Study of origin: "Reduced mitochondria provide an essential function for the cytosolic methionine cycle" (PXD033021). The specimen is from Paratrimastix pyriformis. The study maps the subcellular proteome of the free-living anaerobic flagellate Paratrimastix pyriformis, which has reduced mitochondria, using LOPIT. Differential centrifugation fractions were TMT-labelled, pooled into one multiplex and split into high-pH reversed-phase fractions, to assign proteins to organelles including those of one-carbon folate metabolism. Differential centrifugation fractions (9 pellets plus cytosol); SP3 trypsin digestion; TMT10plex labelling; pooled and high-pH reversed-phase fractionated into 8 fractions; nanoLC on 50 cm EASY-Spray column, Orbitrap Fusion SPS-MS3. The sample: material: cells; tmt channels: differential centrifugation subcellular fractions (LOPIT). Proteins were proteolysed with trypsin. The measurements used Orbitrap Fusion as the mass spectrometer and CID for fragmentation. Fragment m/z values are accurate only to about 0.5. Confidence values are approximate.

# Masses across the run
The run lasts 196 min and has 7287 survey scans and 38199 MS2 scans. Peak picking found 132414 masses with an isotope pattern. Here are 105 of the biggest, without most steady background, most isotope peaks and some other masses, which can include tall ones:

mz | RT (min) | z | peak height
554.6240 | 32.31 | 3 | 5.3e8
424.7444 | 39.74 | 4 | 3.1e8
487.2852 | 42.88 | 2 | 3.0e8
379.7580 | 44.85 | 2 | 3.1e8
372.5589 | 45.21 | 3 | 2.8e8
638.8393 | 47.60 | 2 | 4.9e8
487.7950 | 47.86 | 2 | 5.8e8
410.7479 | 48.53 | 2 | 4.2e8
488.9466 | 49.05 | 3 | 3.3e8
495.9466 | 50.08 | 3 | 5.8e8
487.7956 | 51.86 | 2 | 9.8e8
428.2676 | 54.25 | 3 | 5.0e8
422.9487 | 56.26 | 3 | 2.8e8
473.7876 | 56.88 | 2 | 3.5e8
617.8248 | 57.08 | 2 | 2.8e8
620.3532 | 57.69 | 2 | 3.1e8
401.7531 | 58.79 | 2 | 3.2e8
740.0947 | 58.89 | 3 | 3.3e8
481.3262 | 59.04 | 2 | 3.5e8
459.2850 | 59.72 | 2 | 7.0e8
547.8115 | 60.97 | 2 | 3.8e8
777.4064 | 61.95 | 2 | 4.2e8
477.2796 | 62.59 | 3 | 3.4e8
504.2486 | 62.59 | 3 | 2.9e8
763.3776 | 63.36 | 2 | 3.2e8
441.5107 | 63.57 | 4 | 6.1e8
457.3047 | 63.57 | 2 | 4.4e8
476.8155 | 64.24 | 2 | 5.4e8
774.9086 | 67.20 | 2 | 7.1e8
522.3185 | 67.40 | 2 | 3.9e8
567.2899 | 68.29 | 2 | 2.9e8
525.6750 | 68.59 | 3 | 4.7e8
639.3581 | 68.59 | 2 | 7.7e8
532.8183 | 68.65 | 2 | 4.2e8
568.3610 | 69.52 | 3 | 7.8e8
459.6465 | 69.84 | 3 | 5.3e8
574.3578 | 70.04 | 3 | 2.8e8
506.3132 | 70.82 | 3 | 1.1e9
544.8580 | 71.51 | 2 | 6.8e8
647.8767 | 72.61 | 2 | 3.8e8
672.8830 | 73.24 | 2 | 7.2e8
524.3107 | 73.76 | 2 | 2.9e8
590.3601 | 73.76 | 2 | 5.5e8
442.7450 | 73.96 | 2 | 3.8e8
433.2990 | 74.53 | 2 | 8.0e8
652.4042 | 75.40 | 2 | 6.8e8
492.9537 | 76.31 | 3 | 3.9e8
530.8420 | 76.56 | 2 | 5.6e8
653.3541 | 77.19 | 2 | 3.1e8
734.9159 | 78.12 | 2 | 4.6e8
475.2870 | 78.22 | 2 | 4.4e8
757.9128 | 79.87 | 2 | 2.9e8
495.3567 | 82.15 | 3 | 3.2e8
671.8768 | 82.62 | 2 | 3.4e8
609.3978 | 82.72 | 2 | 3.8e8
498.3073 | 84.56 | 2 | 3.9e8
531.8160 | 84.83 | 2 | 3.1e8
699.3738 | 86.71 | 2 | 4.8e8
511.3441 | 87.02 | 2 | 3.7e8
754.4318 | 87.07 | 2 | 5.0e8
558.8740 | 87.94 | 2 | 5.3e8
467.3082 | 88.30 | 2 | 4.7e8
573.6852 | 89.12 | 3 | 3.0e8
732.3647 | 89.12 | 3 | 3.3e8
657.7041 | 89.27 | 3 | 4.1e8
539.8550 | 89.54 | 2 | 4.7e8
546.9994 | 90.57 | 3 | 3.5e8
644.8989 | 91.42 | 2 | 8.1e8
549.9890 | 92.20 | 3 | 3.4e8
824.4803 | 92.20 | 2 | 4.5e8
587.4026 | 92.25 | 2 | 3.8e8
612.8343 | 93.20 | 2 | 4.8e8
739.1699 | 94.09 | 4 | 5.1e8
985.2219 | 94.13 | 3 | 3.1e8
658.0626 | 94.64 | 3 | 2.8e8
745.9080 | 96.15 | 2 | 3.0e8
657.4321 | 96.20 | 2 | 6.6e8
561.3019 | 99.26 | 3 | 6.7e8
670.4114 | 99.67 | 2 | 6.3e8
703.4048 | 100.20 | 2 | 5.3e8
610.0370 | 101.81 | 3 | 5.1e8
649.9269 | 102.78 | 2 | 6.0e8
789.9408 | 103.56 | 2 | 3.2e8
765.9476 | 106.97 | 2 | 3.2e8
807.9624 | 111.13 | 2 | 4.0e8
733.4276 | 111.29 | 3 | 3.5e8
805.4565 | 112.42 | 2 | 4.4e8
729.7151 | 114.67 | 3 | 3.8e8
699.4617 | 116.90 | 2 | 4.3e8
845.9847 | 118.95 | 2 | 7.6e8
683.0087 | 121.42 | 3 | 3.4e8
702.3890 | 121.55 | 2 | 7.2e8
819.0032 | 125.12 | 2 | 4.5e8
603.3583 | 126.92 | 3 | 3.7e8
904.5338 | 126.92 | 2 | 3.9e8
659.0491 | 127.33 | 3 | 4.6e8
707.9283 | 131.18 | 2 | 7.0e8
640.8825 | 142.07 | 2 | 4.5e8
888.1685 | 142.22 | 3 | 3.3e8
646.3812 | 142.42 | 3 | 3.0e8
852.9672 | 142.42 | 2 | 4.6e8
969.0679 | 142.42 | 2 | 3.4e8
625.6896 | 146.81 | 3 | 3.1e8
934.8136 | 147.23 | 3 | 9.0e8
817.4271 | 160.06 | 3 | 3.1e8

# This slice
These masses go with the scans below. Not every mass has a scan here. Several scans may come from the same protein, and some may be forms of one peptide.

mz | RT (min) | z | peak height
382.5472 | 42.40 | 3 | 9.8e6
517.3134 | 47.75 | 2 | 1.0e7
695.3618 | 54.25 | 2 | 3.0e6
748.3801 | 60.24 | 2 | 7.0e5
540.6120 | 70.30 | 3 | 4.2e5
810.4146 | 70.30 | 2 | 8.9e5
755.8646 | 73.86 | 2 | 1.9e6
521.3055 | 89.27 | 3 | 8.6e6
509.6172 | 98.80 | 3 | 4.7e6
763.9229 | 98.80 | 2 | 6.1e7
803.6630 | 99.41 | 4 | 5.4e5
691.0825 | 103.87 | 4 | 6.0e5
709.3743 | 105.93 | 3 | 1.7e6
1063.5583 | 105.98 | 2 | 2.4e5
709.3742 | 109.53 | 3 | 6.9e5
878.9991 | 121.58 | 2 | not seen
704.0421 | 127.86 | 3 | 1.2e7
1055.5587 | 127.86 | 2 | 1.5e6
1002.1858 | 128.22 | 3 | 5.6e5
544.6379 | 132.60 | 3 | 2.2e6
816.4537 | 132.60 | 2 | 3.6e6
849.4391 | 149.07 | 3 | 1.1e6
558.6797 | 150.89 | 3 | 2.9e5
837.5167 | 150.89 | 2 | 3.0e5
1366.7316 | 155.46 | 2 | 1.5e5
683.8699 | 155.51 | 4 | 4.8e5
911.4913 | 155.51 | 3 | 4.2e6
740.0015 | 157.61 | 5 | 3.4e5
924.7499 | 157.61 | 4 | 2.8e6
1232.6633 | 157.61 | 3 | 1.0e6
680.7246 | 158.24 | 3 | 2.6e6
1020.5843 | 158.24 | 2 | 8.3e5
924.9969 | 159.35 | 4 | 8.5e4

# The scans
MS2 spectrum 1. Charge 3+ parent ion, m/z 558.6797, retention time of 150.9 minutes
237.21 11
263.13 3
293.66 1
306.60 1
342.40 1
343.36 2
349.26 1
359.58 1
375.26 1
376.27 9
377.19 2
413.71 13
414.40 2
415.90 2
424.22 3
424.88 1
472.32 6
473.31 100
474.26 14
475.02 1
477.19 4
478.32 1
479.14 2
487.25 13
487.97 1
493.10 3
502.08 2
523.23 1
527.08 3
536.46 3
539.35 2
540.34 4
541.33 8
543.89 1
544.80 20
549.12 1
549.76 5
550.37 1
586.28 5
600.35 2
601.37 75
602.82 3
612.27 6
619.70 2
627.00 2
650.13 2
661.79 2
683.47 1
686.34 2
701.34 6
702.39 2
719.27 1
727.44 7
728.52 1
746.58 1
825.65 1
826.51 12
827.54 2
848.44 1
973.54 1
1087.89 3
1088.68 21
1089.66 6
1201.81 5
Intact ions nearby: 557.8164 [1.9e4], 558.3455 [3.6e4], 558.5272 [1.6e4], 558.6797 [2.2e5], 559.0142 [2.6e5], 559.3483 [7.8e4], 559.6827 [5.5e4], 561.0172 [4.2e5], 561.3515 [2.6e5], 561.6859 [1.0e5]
Likeliest peptide: (tmt)-ILGVDVFDLPK(tmt), probability 0.99
From: TBC1 domain family member 20 (PAPYR_8965, A0ABQ8UF34)
Peak annotations: y1 +K(tmt) 376.27, y2 +P 473.31, y2^2+ 237.21, y3 +L 586.28, y4 +D 701.34, b4 612.27, b5 +D 727.44, b6 +V 826.51, b6^2+ 413.71, b7^2+ +F 487.25, b8 +D 1088.68, b8^2+ 544.80, b9 +L 1201.81, b9^2+ 601.37, y5-18^2+ 415.90, y1 13C 377.19, y4 13C 702.39, b5 13C 728.52, b6 13C 827.54, b8 13C 1089.66

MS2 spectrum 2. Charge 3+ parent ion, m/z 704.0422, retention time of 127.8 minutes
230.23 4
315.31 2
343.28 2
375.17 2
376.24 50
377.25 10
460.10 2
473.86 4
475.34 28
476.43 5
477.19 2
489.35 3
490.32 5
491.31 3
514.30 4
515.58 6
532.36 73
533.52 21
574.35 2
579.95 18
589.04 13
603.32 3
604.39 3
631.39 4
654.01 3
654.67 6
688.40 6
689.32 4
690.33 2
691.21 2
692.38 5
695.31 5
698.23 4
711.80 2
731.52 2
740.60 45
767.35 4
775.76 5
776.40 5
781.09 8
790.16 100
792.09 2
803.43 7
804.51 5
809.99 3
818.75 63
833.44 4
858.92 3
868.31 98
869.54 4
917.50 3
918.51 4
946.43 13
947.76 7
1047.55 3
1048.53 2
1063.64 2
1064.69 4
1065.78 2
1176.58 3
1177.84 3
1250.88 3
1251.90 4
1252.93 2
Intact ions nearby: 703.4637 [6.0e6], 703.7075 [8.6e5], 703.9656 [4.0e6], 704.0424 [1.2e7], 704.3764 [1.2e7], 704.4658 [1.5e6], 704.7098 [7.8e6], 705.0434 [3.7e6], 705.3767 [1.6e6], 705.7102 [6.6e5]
Likeliest peptide: (tmt)-VMNQMLTEMDGVGVK(tmt), probability 0.99
From: Cell division control protein 48 E (PAPYR_6990, A0ABQ8UE22)
Peak annotations: y1 +K(tmt) 376.24, y2 +V 475.34, y3 +G 532.36, y4 +V 631.39, y5 +G 688.40, y6 +D 803.43, b3 +(tmt)-VMN 574.35, b5 +QM 833.44, b6 +L 946.43, b7 +T 1047.55, b8 +E 1176.58, b8^2+ 589.04, b10^2+ +MD 711.80, b11^2+ +G 740.60, b12^2+ +V 790.16, b13^2+ +G 818.75, b14^2+ +V 868.31, y3-18 514.30, y7-17 917.50, b8-18^2+ 579.95, b14-18^2+ 858.92, a6 918.51, y1 13C 377.25, y2 13C 476.43, y3 13C 533.52, y6 13C 804.51, b7 13C 1048.53

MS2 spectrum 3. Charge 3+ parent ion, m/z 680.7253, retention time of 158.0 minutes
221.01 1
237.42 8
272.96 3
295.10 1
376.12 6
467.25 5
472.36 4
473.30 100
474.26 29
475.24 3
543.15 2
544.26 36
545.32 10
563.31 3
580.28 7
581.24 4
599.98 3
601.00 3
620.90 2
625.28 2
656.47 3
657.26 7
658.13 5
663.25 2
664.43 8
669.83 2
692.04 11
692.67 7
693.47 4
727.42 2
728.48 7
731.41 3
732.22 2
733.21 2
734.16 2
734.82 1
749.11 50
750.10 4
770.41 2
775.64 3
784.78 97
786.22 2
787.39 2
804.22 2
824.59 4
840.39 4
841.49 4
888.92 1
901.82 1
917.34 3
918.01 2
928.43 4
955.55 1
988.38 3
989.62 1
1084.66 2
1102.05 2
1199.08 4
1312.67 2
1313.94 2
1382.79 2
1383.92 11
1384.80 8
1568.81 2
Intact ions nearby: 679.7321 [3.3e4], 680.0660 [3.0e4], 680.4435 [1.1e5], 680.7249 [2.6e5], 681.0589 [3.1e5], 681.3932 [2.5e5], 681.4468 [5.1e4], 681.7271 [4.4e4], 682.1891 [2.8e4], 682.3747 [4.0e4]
Likeliest peptide: NAPAIIFIDEIDAIAPK(tmt), probability 0.98
From: Cell division control protein 48 E (PAPYR_6990, A0ABQ8UE22)
Peak annotations: y1 +K(tmt) 376.12, y2 +P 473.30, y2^2+ 237.42, y3 +A 544.26, y5 +AI 728.48, y9^2+ 601.00, b5 467.25, b6 +I 580.28, b7 +F 727.42, b8 +I 840.39, b9 +D 955.55, b12 +EID 1312.67, b13 +A 1383.92, b13^2+ 692.04, b14^2+ +I 749.11, b15^2+ +A 784.78, b6-17 563.31, y2 13C 474.26, y3 13C 545.32, b13 13C 1384.80

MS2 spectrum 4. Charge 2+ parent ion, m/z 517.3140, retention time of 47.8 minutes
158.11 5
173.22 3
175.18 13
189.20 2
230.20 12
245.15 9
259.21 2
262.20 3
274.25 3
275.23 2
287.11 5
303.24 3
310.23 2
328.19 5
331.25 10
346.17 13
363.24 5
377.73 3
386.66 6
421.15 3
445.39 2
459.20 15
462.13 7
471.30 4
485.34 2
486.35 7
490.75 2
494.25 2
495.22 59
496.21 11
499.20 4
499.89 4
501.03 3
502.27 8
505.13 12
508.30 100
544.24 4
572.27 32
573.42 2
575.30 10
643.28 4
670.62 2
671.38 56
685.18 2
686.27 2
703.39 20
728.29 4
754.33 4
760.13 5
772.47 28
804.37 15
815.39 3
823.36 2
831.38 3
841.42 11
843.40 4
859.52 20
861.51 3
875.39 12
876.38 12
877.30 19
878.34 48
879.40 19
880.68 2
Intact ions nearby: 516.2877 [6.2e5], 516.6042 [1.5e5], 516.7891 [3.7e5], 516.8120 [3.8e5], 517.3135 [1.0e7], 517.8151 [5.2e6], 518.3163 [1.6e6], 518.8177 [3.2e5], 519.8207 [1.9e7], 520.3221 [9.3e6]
Likeliest peptide: (tmt)-TQLVTSR, probability 0.99
From: Cell division control protein 48 E (PAPYR_6990, A0ABQ8UE22)
Peak annotations: y1 +R 175.18, y2 +S 262.20, y3 +T 363.24, y5 +LV 575.30, y6 +Q 703.39, b1 +(tmt)-T 331.25, b2 +Q 459.20, b3 +L 572.27, b4 +V 671.38, b5 +T 772.47, b6 +S 859.52, y1-17 158.11, y2-17 245.15, y3-17 346.17, y6-17 686.27, b6-18 841.42, a1 303.24, prec-18^2+ 508.30, b3 13C 573.42

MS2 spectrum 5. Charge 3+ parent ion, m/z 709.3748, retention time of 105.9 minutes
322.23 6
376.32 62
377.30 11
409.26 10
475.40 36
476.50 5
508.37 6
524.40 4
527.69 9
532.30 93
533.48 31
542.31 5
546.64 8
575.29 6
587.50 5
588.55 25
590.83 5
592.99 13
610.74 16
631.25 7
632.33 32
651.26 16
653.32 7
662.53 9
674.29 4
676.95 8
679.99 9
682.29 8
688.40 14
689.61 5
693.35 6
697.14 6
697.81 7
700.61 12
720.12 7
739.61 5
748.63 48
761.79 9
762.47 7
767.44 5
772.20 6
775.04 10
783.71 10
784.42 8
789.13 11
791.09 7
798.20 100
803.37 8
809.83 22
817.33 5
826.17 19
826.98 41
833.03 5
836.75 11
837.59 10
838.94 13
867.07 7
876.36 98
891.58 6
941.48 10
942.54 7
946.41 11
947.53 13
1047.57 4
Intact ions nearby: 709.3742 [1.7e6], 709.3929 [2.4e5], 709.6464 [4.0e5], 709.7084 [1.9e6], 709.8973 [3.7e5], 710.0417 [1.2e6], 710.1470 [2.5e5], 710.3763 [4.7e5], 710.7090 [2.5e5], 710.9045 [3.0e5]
Compared with scan 2, this peptide measures about 16.00 Da heavier. Recurring here: that scan's b6, b7, y1, y2, y3, y5 and y6. Moved by the same mass, divided by the ion's charge: that scan's b11^2+ to 748.63, b12^2+ to 798.20, b14^2+ to 876.36.
Likeliest peptide: (tmt)-VMNQMLTEM(ox)DGVGVK(tmt), probability 0.99
From: Cell division control protein 48 E (PAPYR_6990, A0ABQ8UE22)
Peak annotations: y1 +K(tmt) 376.32, y2 +V 475.40, y3 +G 532.30, y5 +GV 688.40, y6 +D 803.37, y9^2+ +TEM(ox) 590.83, b6 946.41, b7 +T 1047.57, b7^2+ 524.40, b9^2+ +EM(ox) 662.53, b11^2+ +DG 748.63, b12^2+ +V 798.20, b14^2+ +GV 876.36, b9-18^2+ 653.32, b13-18^2+ 817.33, a4 674.29, y1 13C 377.30, y2 13C 476.50, y3 13C 533.48

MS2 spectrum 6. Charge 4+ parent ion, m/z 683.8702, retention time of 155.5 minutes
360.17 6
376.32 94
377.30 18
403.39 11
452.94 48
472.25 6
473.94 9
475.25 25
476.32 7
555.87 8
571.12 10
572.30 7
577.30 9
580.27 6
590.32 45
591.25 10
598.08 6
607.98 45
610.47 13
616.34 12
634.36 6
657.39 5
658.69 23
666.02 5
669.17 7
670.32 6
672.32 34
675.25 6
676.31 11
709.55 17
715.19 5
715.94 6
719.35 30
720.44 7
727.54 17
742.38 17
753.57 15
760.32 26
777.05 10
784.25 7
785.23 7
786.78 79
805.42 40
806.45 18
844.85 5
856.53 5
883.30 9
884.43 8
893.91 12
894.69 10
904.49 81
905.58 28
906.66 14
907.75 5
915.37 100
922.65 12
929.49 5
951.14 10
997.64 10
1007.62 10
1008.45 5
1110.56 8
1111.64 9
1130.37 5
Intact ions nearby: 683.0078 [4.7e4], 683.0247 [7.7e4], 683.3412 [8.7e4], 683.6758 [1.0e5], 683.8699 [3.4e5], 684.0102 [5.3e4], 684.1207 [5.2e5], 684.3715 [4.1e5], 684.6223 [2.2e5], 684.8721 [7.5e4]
Likeliest peptide: (tmt)-EFAVEVPNVTWADVGGLEDVK(tmt), probability 0.99
From: Cell division control protein 48 E (PAPYR_6990, A0ABQ8UE22)
Peak annotations: y1 +K(tmt) 376.32, y2 +V 475.25, y3 +D 590.32, y4 +E 719.35, y4^2+ 360.17, y7^2+ +GGL 473.94, y10^2+ +ADV 616.34, y11^2+ +W 709.55, y12^2+ +T 760.32, y15^2+ +PNV 915.37, b3 +(tmt)-EFA 577.30, b4 +V 676.31, b5 +E 805.42, b5^2+ 403.39, b6 +V 904.49, b6^2+ 452.94, b10^2+ 658.69, b12^2+ +WA 786.78, b14^2+ +DV 893.91, b15^2+ +G 922.65, b16^2+ +G 951.14, b17^2+ +L 1007.62, y7-17 929.49, b11-18^2+ 742.38, y1 13C 377.30, y2 13C 476.32, y3 13C 591.25, y4 13C 720.44, b5 13C 806.45, b6 13C 905.58

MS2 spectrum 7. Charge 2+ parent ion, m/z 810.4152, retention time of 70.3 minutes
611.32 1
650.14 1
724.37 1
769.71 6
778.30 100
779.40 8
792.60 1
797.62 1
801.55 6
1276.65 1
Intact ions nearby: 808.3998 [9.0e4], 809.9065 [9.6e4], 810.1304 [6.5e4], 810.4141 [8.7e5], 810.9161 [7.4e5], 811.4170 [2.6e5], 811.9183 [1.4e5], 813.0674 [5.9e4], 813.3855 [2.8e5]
Likeliest peptide: (tmt)-NGPILM(ox)VGC(cam)GNSR, probability 0.90
From: Methyltransferase type 11 domain-containing protein (PAPYR_6439, A0ABQ8UF84)
Peak annotations: b4 611.32, b5 +L 724.37, prec-18^2+ 801.55

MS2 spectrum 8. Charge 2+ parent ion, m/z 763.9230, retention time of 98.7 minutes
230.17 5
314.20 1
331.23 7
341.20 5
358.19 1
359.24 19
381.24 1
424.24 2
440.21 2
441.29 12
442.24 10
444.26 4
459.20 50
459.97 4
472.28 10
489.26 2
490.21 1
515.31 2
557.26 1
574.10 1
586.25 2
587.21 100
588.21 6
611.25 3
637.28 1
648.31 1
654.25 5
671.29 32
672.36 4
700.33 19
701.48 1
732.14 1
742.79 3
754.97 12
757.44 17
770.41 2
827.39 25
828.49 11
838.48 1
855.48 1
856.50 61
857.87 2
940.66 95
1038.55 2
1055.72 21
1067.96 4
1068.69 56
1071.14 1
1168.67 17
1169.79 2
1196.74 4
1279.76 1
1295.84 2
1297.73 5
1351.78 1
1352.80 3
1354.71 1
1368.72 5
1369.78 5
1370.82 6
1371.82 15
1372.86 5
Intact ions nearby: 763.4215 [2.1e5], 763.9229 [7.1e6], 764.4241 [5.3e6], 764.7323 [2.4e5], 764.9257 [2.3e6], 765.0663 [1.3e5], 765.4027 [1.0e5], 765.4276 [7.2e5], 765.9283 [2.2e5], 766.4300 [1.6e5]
Likeliest peptide: (tmt)-EIDIGVPDQVGR, probability 0.99
From: Cell division control protein 48 E (PAPYR_6990, A0ABQ8UE22)
Peak annotations: y4 459.20, y6 +PD 671.29, y8 +GV 827.39, y9 +I 940.66, y10 +D 1055.72, y11 +I 1168.67, b1 +(tmt)-E 359.24, b2 +I 472.28, b3 +D 587.21, b4 +I 700.33, b5 +G 757.44, b6 +V 856.50, b8 +PD 1068.69, b9 +Q 1196.74, b10 +V 1295.84, b11 +G 1352.80, y4-18 441.29, y6-17 654.25, a2 444.26, prec-18^2+ 754.97, b3 13C 588.21, b4 13C 701.48, y8 13C 828.49, y11 13C 1169.79

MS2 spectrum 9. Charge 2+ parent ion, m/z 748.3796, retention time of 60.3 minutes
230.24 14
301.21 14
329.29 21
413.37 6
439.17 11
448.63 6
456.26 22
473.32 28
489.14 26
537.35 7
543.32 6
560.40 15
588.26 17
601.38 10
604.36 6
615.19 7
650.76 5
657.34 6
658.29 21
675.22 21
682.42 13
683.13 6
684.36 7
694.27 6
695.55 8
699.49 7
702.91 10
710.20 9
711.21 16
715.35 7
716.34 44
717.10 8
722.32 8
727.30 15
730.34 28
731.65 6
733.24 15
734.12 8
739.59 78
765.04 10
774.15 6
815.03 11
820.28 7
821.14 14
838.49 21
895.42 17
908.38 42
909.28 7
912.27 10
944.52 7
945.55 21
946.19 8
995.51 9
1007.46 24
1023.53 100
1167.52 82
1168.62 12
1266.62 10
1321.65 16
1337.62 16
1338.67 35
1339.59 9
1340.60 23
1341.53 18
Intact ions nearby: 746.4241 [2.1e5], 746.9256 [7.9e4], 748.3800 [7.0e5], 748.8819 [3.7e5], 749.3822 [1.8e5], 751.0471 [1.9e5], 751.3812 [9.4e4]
Likeliest peptide: (tmt)-VC(cam)VSYGQPSNR, probability 0.99
From: Methyltransferase type 11 domain-containing protein (PAPYR_6439, A0ABQ8UF84)
Peak annotations: y4 473.32, y5 +Q 601.38, y6 +G 658.29, y8 +SY 908.38, y9 +V 1007.46, y10 +C(cam) 1167.52, b1 +(tmt)-V 329.29, b2 +C(cam) 489.14, b3 +V 588.26, b4 +S 675.22, b5 +Y 838.49, b6 +G 895.42, b7 +Q 1023.53, b10 +PSN 1321.65, y4-17 456.26, b4-18 657.34, b5-18 820.28, a1 301.21, a3 560.40, a7 995.51, prec-18^2+ 739.59, y8 13C 909.28, y10 13C 1168.62

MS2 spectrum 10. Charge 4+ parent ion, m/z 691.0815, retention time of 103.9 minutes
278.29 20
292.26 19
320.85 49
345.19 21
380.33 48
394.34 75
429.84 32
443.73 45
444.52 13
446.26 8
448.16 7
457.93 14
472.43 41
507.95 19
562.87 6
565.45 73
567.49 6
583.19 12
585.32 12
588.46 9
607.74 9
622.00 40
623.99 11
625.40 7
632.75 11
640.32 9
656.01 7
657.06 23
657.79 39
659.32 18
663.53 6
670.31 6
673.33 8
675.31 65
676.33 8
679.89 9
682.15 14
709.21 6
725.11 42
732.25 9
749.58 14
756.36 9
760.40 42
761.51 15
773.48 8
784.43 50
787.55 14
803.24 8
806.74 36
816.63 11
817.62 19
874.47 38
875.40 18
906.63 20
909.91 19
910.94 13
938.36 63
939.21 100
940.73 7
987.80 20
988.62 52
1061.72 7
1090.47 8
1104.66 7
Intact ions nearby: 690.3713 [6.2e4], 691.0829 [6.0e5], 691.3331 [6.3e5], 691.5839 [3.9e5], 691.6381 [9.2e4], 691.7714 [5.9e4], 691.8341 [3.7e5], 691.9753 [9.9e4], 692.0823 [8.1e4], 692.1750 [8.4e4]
Likeliest peptide: (tmt)-DTHGFVGADLAALC(cam)TEAAM(ox)HC(cam)IR, probability 0.99
From: Cell division control protein 48 E (PAPYR_6990, A0ABQ8UE22)
Peak annotations: y3 +C(cam)IR 448.16, y4 +H 585.32, y5 +M(ox) 732.25, y6 +A 803.24, y9 +TEA 1104.66, y10^2+ +C(cam) 632.75, y12^2+ +AL 725.11, y13^2+ +A 760.40, y16^2+ +ADL 909.91, y17^2+ +G 938.36, y18^2+ +V 987.80, y18^3+ 659.32, y19^2+ +F 1061.72, y20^2+ +G 1090.47, y22^3+ +TH 806.74, b1 +(tmt)-D 345.19, b2 +T 446.26, b3 +H 583.19, b3^2+ 292.26, b4 +G 640.32, b4^2+ 320.85, b5 +F 787.55, b5^2+ 394.34, b6^2+ +V 443.73, b7^2+ +G 472.43, b8^2+ +A 507.95, b9^2+ +D 565.45, b10^2+ +L 622.00, b11^2+ +A 657.79, b13^2+ +AL 749.58, y7 or y15^2+ 874.47

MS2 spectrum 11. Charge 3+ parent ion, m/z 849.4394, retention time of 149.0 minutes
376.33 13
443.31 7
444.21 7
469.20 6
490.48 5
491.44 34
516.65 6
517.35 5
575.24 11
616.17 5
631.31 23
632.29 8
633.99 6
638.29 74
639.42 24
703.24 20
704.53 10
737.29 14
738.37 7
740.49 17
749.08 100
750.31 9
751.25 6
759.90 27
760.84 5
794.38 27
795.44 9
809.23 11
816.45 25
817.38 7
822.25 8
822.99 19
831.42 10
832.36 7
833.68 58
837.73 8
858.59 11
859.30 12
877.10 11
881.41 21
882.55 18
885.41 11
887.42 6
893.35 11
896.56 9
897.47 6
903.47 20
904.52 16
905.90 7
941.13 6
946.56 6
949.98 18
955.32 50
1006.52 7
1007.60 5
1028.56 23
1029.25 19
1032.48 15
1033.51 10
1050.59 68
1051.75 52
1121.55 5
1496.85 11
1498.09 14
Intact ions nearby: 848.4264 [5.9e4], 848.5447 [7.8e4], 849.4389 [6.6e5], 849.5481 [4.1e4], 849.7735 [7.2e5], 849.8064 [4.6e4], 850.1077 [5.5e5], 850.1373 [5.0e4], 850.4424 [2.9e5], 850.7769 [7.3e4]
Likeliest peptide: (tmt)-DVMQLSFPDQQFSGVFDK(tmt), probability 0.99
From: Methyltransferase type 11 domain-containing protein (PAPYR_6439, A0ABQ8UF84)
Peak annotations: y1 +K(tmt) 376.33, y2 +D 491.44, y3 +F 638.29, y4 +V 737.29, y5 +G 794.38, y6 +S 881.41, y7 +F 1028.56, y11 1496.85, y11^2+ 749.08, y12^2+ +F 822.25, b2 +(tmt)-DV 444.21, b3 +M 575.24, b4 +Q 703.24, b5 +L 816.45, b6 +S 903.47, b7 +F 1050.59, b11^2+ 759.90, b12^2+ +F 833.68, b13^2+ +S 877.10, b14^2+ +G 905.90, b15^2+ +V 955.32, y9-18^2+ 633.99, b6-18 885.41, b7-18 1032.48, b14-18^2+ 896.56, y3 13C 639.42, y4 13C 738.37, y5 13C 795.44, b5 13C 817.38, b7 13C 1051.75

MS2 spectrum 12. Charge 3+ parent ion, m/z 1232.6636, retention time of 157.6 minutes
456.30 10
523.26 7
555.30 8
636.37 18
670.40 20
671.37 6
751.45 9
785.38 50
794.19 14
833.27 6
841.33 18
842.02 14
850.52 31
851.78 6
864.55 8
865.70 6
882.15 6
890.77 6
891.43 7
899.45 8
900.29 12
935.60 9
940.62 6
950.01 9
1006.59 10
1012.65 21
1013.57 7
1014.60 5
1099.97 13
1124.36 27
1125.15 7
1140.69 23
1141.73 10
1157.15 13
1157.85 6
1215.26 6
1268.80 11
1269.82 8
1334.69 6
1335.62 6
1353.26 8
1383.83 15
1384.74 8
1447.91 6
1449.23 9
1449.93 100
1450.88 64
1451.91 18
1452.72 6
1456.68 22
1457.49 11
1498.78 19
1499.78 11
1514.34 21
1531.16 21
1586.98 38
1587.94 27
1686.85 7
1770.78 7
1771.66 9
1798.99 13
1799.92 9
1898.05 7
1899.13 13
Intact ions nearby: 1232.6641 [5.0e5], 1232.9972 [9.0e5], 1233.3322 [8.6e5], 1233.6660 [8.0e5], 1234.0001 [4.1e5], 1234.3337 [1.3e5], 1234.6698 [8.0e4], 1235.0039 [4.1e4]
Likeliest peptide: (tmt)-LLVDDNLQQDDNSVVLVHPNTMAALDLFK(tmt), probability 0.99
From: Cell division control protein 48 E (PAPYR_6990, A0ABQ8UE22)
Peak annotations: y2 +FK(tmt) 523.26, y3 +L 636.37, y4 +D 751.45, y5 +L 864.55, y6 +A 935.60, y7 +A 1006.59, y11 1449.93, y12 +H 1586.98, y12^2+ 794.19, y18^2+ 1099.97, y19^2+ +D 1157.15, y24^2+ 1456.68, b2 +(tmt)-LL 456.30, b3 +V 555.30, b4 +D 670.40, b5 +D 785.38, b6 +N 899.45, b7 +L 1012.65, b8 +Q 1140.69, b9 +Q 1268.80, b10 +D 1383.83, b11 +D 1498.78, b13^2+ +NS 850.52, b18^2+ 1124.36, b26^2+ 1531.16, y10-18 1334.69, y10-17 1335.62, y14^2+ or b14^2+ 900.29, b14 or y14 1798.99, b4 13C 671.37, b7 13C 1013.57, b8 13C 1141.73, b9 13C 1269.82, b10 13C 1384.74, y11 13C 1450.88, b11 13C 1499.78, y12 13C 1587.94

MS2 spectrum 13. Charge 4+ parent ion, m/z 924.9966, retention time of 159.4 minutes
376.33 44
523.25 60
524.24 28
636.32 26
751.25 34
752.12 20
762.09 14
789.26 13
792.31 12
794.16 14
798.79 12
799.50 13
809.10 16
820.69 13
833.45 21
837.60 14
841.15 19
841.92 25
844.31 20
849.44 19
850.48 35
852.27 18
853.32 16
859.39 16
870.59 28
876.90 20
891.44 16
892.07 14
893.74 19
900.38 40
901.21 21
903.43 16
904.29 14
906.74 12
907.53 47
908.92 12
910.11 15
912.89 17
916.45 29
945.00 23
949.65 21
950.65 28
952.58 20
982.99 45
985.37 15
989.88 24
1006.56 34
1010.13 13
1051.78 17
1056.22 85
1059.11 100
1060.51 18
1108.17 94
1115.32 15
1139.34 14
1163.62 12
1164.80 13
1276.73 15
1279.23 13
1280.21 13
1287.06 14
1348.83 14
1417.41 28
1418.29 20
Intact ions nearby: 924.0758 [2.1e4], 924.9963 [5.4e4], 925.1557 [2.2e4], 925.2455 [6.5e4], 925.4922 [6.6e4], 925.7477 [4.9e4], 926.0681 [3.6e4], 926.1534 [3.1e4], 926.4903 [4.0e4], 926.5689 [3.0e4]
Likeliest peptide: (tmt)-LLVDDN(deam)LQQDDNSVVLVHPNTMAALDLFK(tmt), probability 0.30; alternatively (tmt)-LLVDDNLQQDDN(deam)SVVLVHPNTMAALDLFK(tmt), probability 0.15; alternatively (tmt)-LLVDDNLQQDDNSVVLVHPN(deam)TMAALDLFK(tmt), probability 0.10; alternatively (tmt)-LLVDDNLQQ(deam)DDNSVVLVHPNTMAALDLFK(tmt), probability 0.10; alternatively none of these, probability 0.35
These differ only in where the modification sits.
From: Cell division control protein 48 E (PAPYR_6990, A0ABQ8UE22), if the peptide is right
Peak annotations (first sequence): y2 +FK(tmt) 523.25, y3 +L 636.32, y4 +D 751.25, y7 +AAL 1006.56, y15^2+ 949.65, b17^2+ 1056.22, b24^2+ 1417.41, y1 or y4^2+ 376.33, b6 or b14^2+ 900.38, y2 13C 524.24, y4 13C 752.12

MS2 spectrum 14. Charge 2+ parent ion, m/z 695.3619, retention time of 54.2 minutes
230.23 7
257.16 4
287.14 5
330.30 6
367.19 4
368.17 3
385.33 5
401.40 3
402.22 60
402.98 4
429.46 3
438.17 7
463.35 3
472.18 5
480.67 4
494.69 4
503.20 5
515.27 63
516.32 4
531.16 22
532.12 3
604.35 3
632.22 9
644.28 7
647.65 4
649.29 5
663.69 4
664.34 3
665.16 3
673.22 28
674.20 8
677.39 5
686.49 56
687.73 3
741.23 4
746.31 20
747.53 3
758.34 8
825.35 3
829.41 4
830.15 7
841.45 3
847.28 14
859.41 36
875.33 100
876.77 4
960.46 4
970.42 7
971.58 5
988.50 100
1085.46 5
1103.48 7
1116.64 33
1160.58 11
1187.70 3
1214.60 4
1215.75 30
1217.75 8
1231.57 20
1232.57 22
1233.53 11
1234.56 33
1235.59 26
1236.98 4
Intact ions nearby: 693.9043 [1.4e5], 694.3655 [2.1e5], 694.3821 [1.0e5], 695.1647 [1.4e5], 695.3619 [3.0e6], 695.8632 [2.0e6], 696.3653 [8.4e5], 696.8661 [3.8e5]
Likeliest peptide: (tmt)-GDETNEIQVR, probability 0.99
From: Trafficking protein particle complex subunit (PAPYR_7295, A0ABQ8UDG2)
Peak annotations: y4 515.27, y5 +E 644.28, y6 +N 758.34, y7 +T 859.41, y8 +E 988.50, y9 +D 1103.48, b1 +(tmt)-G 287.14, b3 +DE 531.16, b4 +T 632.22, b5 +N 746.31, b6 +E 875.33, b8 +IQ 1116.64, b9 +V 1215.75, y2-17 257.16, y7-18 841.45, y9-18 1085.46, a3 503.20, a4 604.35, a6 847.28, a7 960.46, y3 or b2 402.22, prec-18^2+ 686.49, y4 13C 516.32, b3 13C 532.12

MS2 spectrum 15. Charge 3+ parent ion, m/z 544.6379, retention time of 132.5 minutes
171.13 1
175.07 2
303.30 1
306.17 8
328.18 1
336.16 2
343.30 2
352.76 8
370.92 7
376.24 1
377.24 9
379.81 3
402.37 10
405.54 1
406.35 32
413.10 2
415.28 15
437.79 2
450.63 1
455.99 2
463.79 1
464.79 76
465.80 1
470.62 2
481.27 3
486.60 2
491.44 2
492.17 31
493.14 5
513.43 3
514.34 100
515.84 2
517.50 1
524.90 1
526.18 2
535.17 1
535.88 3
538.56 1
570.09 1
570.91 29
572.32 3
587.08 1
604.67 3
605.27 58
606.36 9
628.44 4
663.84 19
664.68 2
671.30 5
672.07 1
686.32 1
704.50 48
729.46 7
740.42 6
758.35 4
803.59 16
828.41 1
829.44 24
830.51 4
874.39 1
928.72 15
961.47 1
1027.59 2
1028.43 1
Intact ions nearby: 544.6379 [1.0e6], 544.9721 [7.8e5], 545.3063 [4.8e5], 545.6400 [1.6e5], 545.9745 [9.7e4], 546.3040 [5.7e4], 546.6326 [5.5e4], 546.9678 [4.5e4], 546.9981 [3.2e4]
Likeliest peptide: (tmt)-NIDVSAVVIDAMR, probability 0.99
From: Methyltransferase type 11 domain-containing protein (PAPYR_6439, A0ABQ8UF84)
Peak annotations: y1 +R 175.07, y2 +M 306.17, y3 +A 377.24, y4 +D 492.17, y5 +I 605.27, y6 +V 704.50, y6^2+ 352.76, y7 +V 803.59, y7^2+ 402.37, y8^2+ +A 437.79, y9^2+ +S 481.27, b3 +(tmt)-NID 572.32, b4 +V 671.30, b5 +S 758.35, b6 +A 829.44, b6^2+ 415.28, b7 +V 928.72, b7^2+ 464.79, b8 +V 1027.59, b8^2+ 514.34, b9^2+ +I 570.91, b10^2+ +D 628.44, b11^2+ +A 663.84, b12^2+ +M 729.46, b5-18 740.42, b6-18^2+ 406.35, y4 13C 493.14, y5 13C 606.36, b6 13C 830.51, b8 13C 1028.43

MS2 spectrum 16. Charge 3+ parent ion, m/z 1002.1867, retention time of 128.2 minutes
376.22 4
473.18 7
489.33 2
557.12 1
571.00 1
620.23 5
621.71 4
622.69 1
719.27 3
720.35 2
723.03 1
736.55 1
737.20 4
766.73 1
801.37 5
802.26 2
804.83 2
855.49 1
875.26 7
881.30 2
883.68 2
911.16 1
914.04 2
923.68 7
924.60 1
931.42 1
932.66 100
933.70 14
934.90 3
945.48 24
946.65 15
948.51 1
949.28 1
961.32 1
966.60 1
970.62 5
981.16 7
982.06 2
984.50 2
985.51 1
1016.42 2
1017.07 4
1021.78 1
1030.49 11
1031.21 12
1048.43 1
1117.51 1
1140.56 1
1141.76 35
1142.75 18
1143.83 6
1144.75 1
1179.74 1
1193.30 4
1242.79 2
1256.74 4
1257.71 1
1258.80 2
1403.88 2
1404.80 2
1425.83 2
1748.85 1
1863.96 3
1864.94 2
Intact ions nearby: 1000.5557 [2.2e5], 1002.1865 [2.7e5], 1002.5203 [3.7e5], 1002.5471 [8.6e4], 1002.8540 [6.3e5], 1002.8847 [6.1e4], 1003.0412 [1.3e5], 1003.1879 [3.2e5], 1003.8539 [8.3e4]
Likeliest peptide: (tmt)-RELGPEAMETEEFDPVPEVMIK(tmt), probability 0.99
From: Cell division control protein 48 E (PAPYR_6990, A0ABQ8UE22)
Peak annotations: y1 +K(tmt) 376.22, y2 +I 489.33, y3 +M 620.23, y4 +V 719.27, y6 +PE 945.48, y6^2+ 473.18, y8 +PV 1141.76, y9 +D 1256.74, b9^2+ 621.71, b11^2+ +TE 737.20, b12^2+ +E 801.37, b13^2+ +F 875.26, b14 +D 1863.96, b14^2+ 932.66, b15^2+ +P 981.16, b16^2+ +V 1030.49, b19^2+ +PEV 1193.30, b20^2+ +M 1258.80, y8 13C 1142.75, y9 13C 1257.71, b14 13C 1864.94

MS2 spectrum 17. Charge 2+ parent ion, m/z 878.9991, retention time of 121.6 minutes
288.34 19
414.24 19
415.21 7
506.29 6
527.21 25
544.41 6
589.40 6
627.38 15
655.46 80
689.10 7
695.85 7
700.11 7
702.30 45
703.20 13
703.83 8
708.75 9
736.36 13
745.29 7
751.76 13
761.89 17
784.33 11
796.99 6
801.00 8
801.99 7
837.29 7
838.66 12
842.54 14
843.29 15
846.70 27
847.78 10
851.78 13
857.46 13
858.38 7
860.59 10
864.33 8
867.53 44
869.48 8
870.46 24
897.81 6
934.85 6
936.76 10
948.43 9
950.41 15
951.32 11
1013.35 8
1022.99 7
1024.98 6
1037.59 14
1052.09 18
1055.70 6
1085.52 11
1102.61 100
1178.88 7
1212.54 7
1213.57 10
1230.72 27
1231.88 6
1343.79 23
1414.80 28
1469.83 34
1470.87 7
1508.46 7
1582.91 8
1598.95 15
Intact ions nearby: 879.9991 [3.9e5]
Likeliest peptide: (tmt)-IALQPGGFLNNDLR, probability 0.99
From: TBC1 domain family member 20 (PAPYR_8965, A0ABQ8UF34)
Peak annotations: y2 +LR 288.34, y8 948.43, y10 +PG 1102.61, y11 +Q 1230.72, y12 +L 1343.79, y13 +A 1414.80, b2 +(tmt)-IA 414.24, b4 +LQ 655.46, b12 1469.83, b13 +L 1582.91, y10-17 1085.52, y11-18 1212.54, y11-17 1213.57, b2 13C 415.21, y11 13C 1231.88, b12 13C 1470.87

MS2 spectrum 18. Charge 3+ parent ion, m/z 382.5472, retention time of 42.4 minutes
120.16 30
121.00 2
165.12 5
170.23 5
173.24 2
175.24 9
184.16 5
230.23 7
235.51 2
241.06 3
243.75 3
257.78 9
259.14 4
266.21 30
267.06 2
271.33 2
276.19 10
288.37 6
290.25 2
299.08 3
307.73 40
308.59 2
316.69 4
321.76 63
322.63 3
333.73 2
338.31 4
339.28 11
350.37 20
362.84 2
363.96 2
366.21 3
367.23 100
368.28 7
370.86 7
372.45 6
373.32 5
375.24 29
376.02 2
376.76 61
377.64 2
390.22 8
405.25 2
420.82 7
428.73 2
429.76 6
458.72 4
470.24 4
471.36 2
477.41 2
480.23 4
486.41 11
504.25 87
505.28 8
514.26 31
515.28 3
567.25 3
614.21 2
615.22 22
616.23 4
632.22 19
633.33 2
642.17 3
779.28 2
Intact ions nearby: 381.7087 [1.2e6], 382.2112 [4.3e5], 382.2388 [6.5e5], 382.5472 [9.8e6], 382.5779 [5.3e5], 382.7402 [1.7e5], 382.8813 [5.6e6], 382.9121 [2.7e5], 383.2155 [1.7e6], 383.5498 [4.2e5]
Likeliest peptide: (tmt)-HFQESLR, probability 0.99
From: Cell division control protein 48 E (PAPYR_6990, A0ABQ8UE22)
Peak annotations: y1 +R 175.24, y3 +SL 375.24, y4 +E 504.25, y5 +Q 632.22, y5^2+ 316.69, y6^2+ +F 390.22, b1 +(tmt)-H 367.23, b1^2+ 184.16, b2 +F 514.26, b2^2+ 257.78, b3^2+ +Q 321.76, b5^2+ +ES 429.76, b6^2+ +L 486.41, y5-17 615.22, y5-18^2+ 307.73, a1 339.28, prec-18^3+ 376.76, imm. F 120.16, b1 13C 368.28, y4 13C 505.28, b2 13C 515.28, y5-17 13C 616.23, y5 13C 633.33

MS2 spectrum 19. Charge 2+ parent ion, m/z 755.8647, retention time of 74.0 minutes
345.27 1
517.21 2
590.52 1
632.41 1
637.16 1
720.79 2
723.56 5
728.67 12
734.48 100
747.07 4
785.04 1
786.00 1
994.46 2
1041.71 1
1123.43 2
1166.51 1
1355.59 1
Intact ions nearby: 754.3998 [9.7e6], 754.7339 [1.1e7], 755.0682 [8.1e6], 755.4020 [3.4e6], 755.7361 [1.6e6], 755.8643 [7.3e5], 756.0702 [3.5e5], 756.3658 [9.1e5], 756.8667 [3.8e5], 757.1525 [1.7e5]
Likeliest peptide: (tmt)-DYEDIEEVNR, probability 0.90
From: Trafficking protein particle complex subunit (PAPYR_7295, A0ABQ8UDG2)
Peak annotations: y4 517.21, y9 1166.51, b6 994.46, b7 +E 1123.43, b4-18 734.48, prec-18^2+ 747.07

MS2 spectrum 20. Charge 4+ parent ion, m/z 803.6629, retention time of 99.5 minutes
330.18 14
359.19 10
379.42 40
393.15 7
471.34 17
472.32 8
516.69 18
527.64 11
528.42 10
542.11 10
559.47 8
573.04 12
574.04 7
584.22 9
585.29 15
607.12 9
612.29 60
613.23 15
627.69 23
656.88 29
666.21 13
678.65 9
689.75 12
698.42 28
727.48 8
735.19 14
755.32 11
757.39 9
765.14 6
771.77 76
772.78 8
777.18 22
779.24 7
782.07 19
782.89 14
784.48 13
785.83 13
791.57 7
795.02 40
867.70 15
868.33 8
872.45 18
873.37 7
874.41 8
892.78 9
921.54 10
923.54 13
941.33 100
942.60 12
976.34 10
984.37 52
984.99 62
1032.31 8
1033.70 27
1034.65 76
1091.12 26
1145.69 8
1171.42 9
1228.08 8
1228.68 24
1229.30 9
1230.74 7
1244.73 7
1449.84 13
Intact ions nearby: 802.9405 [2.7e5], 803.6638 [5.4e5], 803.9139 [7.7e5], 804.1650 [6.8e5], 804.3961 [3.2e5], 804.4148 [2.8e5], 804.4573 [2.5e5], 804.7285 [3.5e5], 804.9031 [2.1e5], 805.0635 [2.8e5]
Likeliest peptide: (tmt)-VDPAPYC(cam)IVSPDTVIHC(cam)EGDPQK(tmt)R, probability 0.99
From: Cell division control protein 48 E (PAPYR_6990, A0ABQ8UE22)
Peak annotations: y4 757.39, y4^2+ 379.42, y11^2+ 784.48, y13^2+ +DT 892.78, y14^2+ +P 941.33, y14^3+ 627.69, y15^2+ +S 984.99, y15^3+ 656.88, y16^3+ +V 689.75, y17^3+ +I 727.48, y20^3+ +PYC(cam) 867.70, y22^3+ +PA 923.54, b4 612.29, b7 +PYC(cam) 1032.31, b8 +I 1145.69, b9 +V 1244.73, b20^2+ 1228.08, y5 or b6 872.45, b4 13C 613.23

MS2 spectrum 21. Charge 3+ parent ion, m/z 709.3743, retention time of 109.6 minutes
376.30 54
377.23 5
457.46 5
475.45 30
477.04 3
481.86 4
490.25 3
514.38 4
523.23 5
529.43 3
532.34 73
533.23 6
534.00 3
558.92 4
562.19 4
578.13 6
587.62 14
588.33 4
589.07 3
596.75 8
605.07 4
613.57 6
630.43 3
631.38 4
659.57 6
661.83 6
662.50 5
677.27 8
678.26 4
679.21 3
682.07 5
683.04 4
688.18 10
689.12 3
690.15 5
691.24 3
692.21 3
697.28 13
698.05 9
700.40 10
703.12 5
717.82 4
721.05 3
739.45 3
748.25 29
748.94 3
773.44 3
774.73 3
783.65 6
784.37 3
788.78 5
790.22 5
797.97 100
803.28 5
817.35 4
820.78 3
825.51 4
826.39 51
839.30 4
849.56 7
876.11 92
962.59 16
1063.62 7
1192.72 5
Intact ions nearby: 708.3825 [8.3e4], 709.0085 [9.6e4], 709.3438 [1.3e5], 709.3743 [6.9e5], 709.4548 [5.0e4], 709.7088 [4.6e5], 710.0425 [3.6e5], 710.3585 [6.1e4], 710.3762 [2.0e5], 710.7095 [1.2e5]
Same precursor as scan 5, but 4 min later. A modification may sit on another residue here, which would move the fragments between the two sites. Shared peaks include that scan's b11^2+, b12^2+, b14^2+, y1 and y2.
Likeliest peptide: (tmt)-VM(ox)NQMLTEMDGVGVK(tmt), probability 0.65; alternatively (tmt)-VMNQM(ox)LTEMDGVGVK(tmt), probability 0.35
These differ only in where the modification sits.
From: Cell division control protein 48 E (PAPYR_6990, A0ABQ8UE22)
Peak annotations (first sequence): y1 +K(tmt) 376.30, y2 +V 475.45, y4 +VG 631.38, b5 849.56, b6 +L 962.59, b8 +TE 1192.72, b8^2+ 596.75, b11^2+ +MDG 748.25, b12^2+ +V 797.97, b14^2+ +GV 876.11, b4-18 700.40, b13^2+ or y13^2+ 826.39, y1 13C 377.23

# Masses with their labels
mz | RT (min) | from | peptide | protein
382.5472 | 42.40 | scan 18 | (tmt)-HFQESLR | Cell division control protein 48 E (A0ABQ8UE22)
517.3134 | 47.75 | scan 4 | (tmt)-TQLVTSR | Cell division control protein 48 E (A0ABQ8UE22)
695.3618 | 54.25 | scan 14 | (tmt)-GDETNEIQVR | Trafficking protein particle complex subunit (A0ABQ8UDG2)
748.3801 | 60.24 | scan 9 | (tmt)-VC(cam)VSYGQPSNR | Methyltransferase type 11 domain-containing protein (A0ABQ8UF84)
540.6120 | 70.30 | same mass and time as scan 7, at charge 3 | (tmt)-NGPILM(ox)VGC(cam)GNSR | Methyltransferase type 11 domain-containing protein (A0ABQ8UF84)
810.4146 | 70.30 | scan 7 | (tmt)-NGPILM(ox)VGC(cam)GNSR | Methyltransferase type 11 domain-containing protein (A0ABQ8UF84)
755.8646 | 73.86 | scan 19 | (tmt)-DYEDIEEVNR | Trafficking protein particle complex subunit (A0ABQ8UDG2)
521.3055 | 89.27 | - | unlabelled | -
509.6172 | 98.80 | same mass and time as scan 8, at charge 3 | (tmt)-EIDIGVPDQVGR | Cell division control protein 48 E (A0ABQ8UE22)
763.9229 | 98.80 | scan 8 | (tmt)-EIDIGVPDQVGR | Cell division control protein 48 E (A0ABQ8UE22)
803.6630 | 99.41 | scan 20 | (tmt)-VDPAPYC(cam)IVSPDTVIHC(cam)EGDPQK(tmt)R | Cell division control protein 48 E (A0ABQ8UE22)
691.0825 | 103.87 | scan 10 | (tmt)-DTHGFVGADLAALC(cam)TEAAM(ox)HC(cam)IR | Cell division control protein 48 E (A0ABQ8UE22)
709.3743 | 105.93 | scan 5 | (tmt)-VMNQMLTEM(ox)DGVGVK(tmt) | Cell division control protein 48 E (A0ABQ8UE22)
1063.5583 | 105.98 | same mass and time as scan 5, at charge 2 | (tmt)-VMNQMLTEM(ox)DGVGVK(tmt) | Cell division control protein 48 E (A0ABQ8UE22)
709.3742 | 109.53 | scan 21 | (tmt)-VM(ox)NQMLTEMDGVGVK(tmt) (site uncertain) | Cell division control protein 48 E (A0ABQ8UE22)
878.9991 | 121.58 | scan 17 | (tmt)-IALQPGGFLNNDLR | TBC1 domain family member 20 (A0ABQ8UF34)
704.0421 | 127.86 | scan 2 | (tmt)-VMNQMLTEMDGVGVK(tmt) | Cell division control protein 48 E (A0ABQ8UE22)
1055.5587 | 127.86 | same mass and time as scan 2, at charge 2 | (tmt)-VMNQMLTEMDGVGVK(tmt) | Cell division control protein 48 E (A0ABQ8UE22)
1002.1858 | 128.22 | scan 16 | (tmt)-RELGPEAMETEEFDPVPEVMIK(tmt) | Cell division control protein 48 E (A0ABQ8UE22)
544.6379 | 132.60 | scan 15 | (tmt)-NIDVSAVVIDAMR | Methyltransferase type 11 domain-containing protein (A0ABQ8UF84)
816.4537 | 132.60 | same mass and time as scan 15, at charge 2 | (tmt)-NIDVSAVVIDAMR | Methyltransferase type 11 domain-containing protein (A0ABQ8UF84)
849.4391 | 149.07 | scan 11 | (tmt)-DVMQLSFPDQQFSGVFDK(tmt) | Methyltransferase type 11 domain-containing protein (A0ABQ8UF84)
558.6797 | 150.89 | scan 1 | (tmt)-ILGVDVFDLPK(tmt) | TBC1 domain family member 20 (A0ABQ8UF34)
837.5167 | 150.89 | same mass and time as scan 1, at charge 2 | (tmt)-ILGVDVFDLPK(tmt) | TBC1 domain family member 20 (A0ABQ8UF34)
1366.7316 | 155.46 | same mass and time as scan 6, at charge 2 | (tmt)-EFAVEVPNVTWADVGGLEDVK(tmt) | Cell division control protein 48 E (A0ABQ8UE22)
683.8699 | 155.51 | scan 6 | (tmt)-EFAVEVPNVTWADVGGLEDVK(tmt) | Cell division control protein 48 E (A0ABQ8UE22)
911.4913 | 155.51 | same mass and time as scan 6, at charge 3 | (tmt)-EFAVEVPNVTWADVGGLEDVK(tmt) | Cell division control protein 48 E (A0ABQ8UE22)
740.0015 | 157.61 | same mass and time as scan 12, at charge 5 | (tmt)-LLVDDNLQQDDNSVVLVHPNTMAALDLFK(tmt) | Cell division control protein 48 E (A0ABQ8UE22)
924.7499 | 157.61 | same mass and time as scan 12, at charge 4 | (tmt)-LLVDDNLQQDDNSVVLVHPNTMAALDLFK(tmt) | Cell division control protein 48 E (A0ABQ8UE22)
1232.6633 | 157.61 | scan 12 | (tmt)-LLVDDNLQQDDNSVVLVHPNTMAALDLFK(tmt) | Cell division control protein 48 E (A0ABQ8UE22)
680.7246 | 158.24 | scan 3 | NAPAIIFIDEIDAIAPK(tmt) | Cell division control protein 48 E (A0ABQ8UE22)
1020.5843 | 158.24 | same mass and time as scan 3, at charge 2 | NAPAIIFIDEIDAIAPK(tmt) | Cell division control protein 48 E (A0ABQ8UE22)
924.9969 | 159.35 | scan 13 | (tmt)-LLVDDN(deam)LQQDDNSVVLVHPNTMAALDLFK(tmt) (only a guess) | Cell division control protein 48 E (A0ABQ8UE22), if the peptide is right

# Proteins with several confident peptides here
- Scans 1 and 17: 2 peptides of TBC1 domain family member 20 (PAPYR_8965, A0ABQ8UF34). These scans cover residues 37-50 and 57-67 of its 434 residues.
- Scans 2, 3, 4, 5, 6, 8, 10, 12, 16, 18, 20 and 21: 10 peptides of Cell division control protein 48 E (PAPYR_6990, A0ABQ8UE22). These scans cover residues 94-122, 237-260, 362-378, 432-443, 468-490, 532-552, 666-680, 777-805 and 824-830 of its 864 residues. Scan 13 may belong here too.
- Scans 7, 9, 11 and 15: 4 peptides of Methyltransferase type 11 domain-containing protein (PAPYR_6439, A0ABQ8UF84). These scans cover residues 42-54, 69-81, 96-113 and 147-157 of its 217 residues.
- Scans 14 and 19: 2 peptides of Trafficking protein particle complex subunit (PAPYR_7295, A0ABQ8UDG2). These scans cover residues 37-46 and 159-168 of its 183 residues.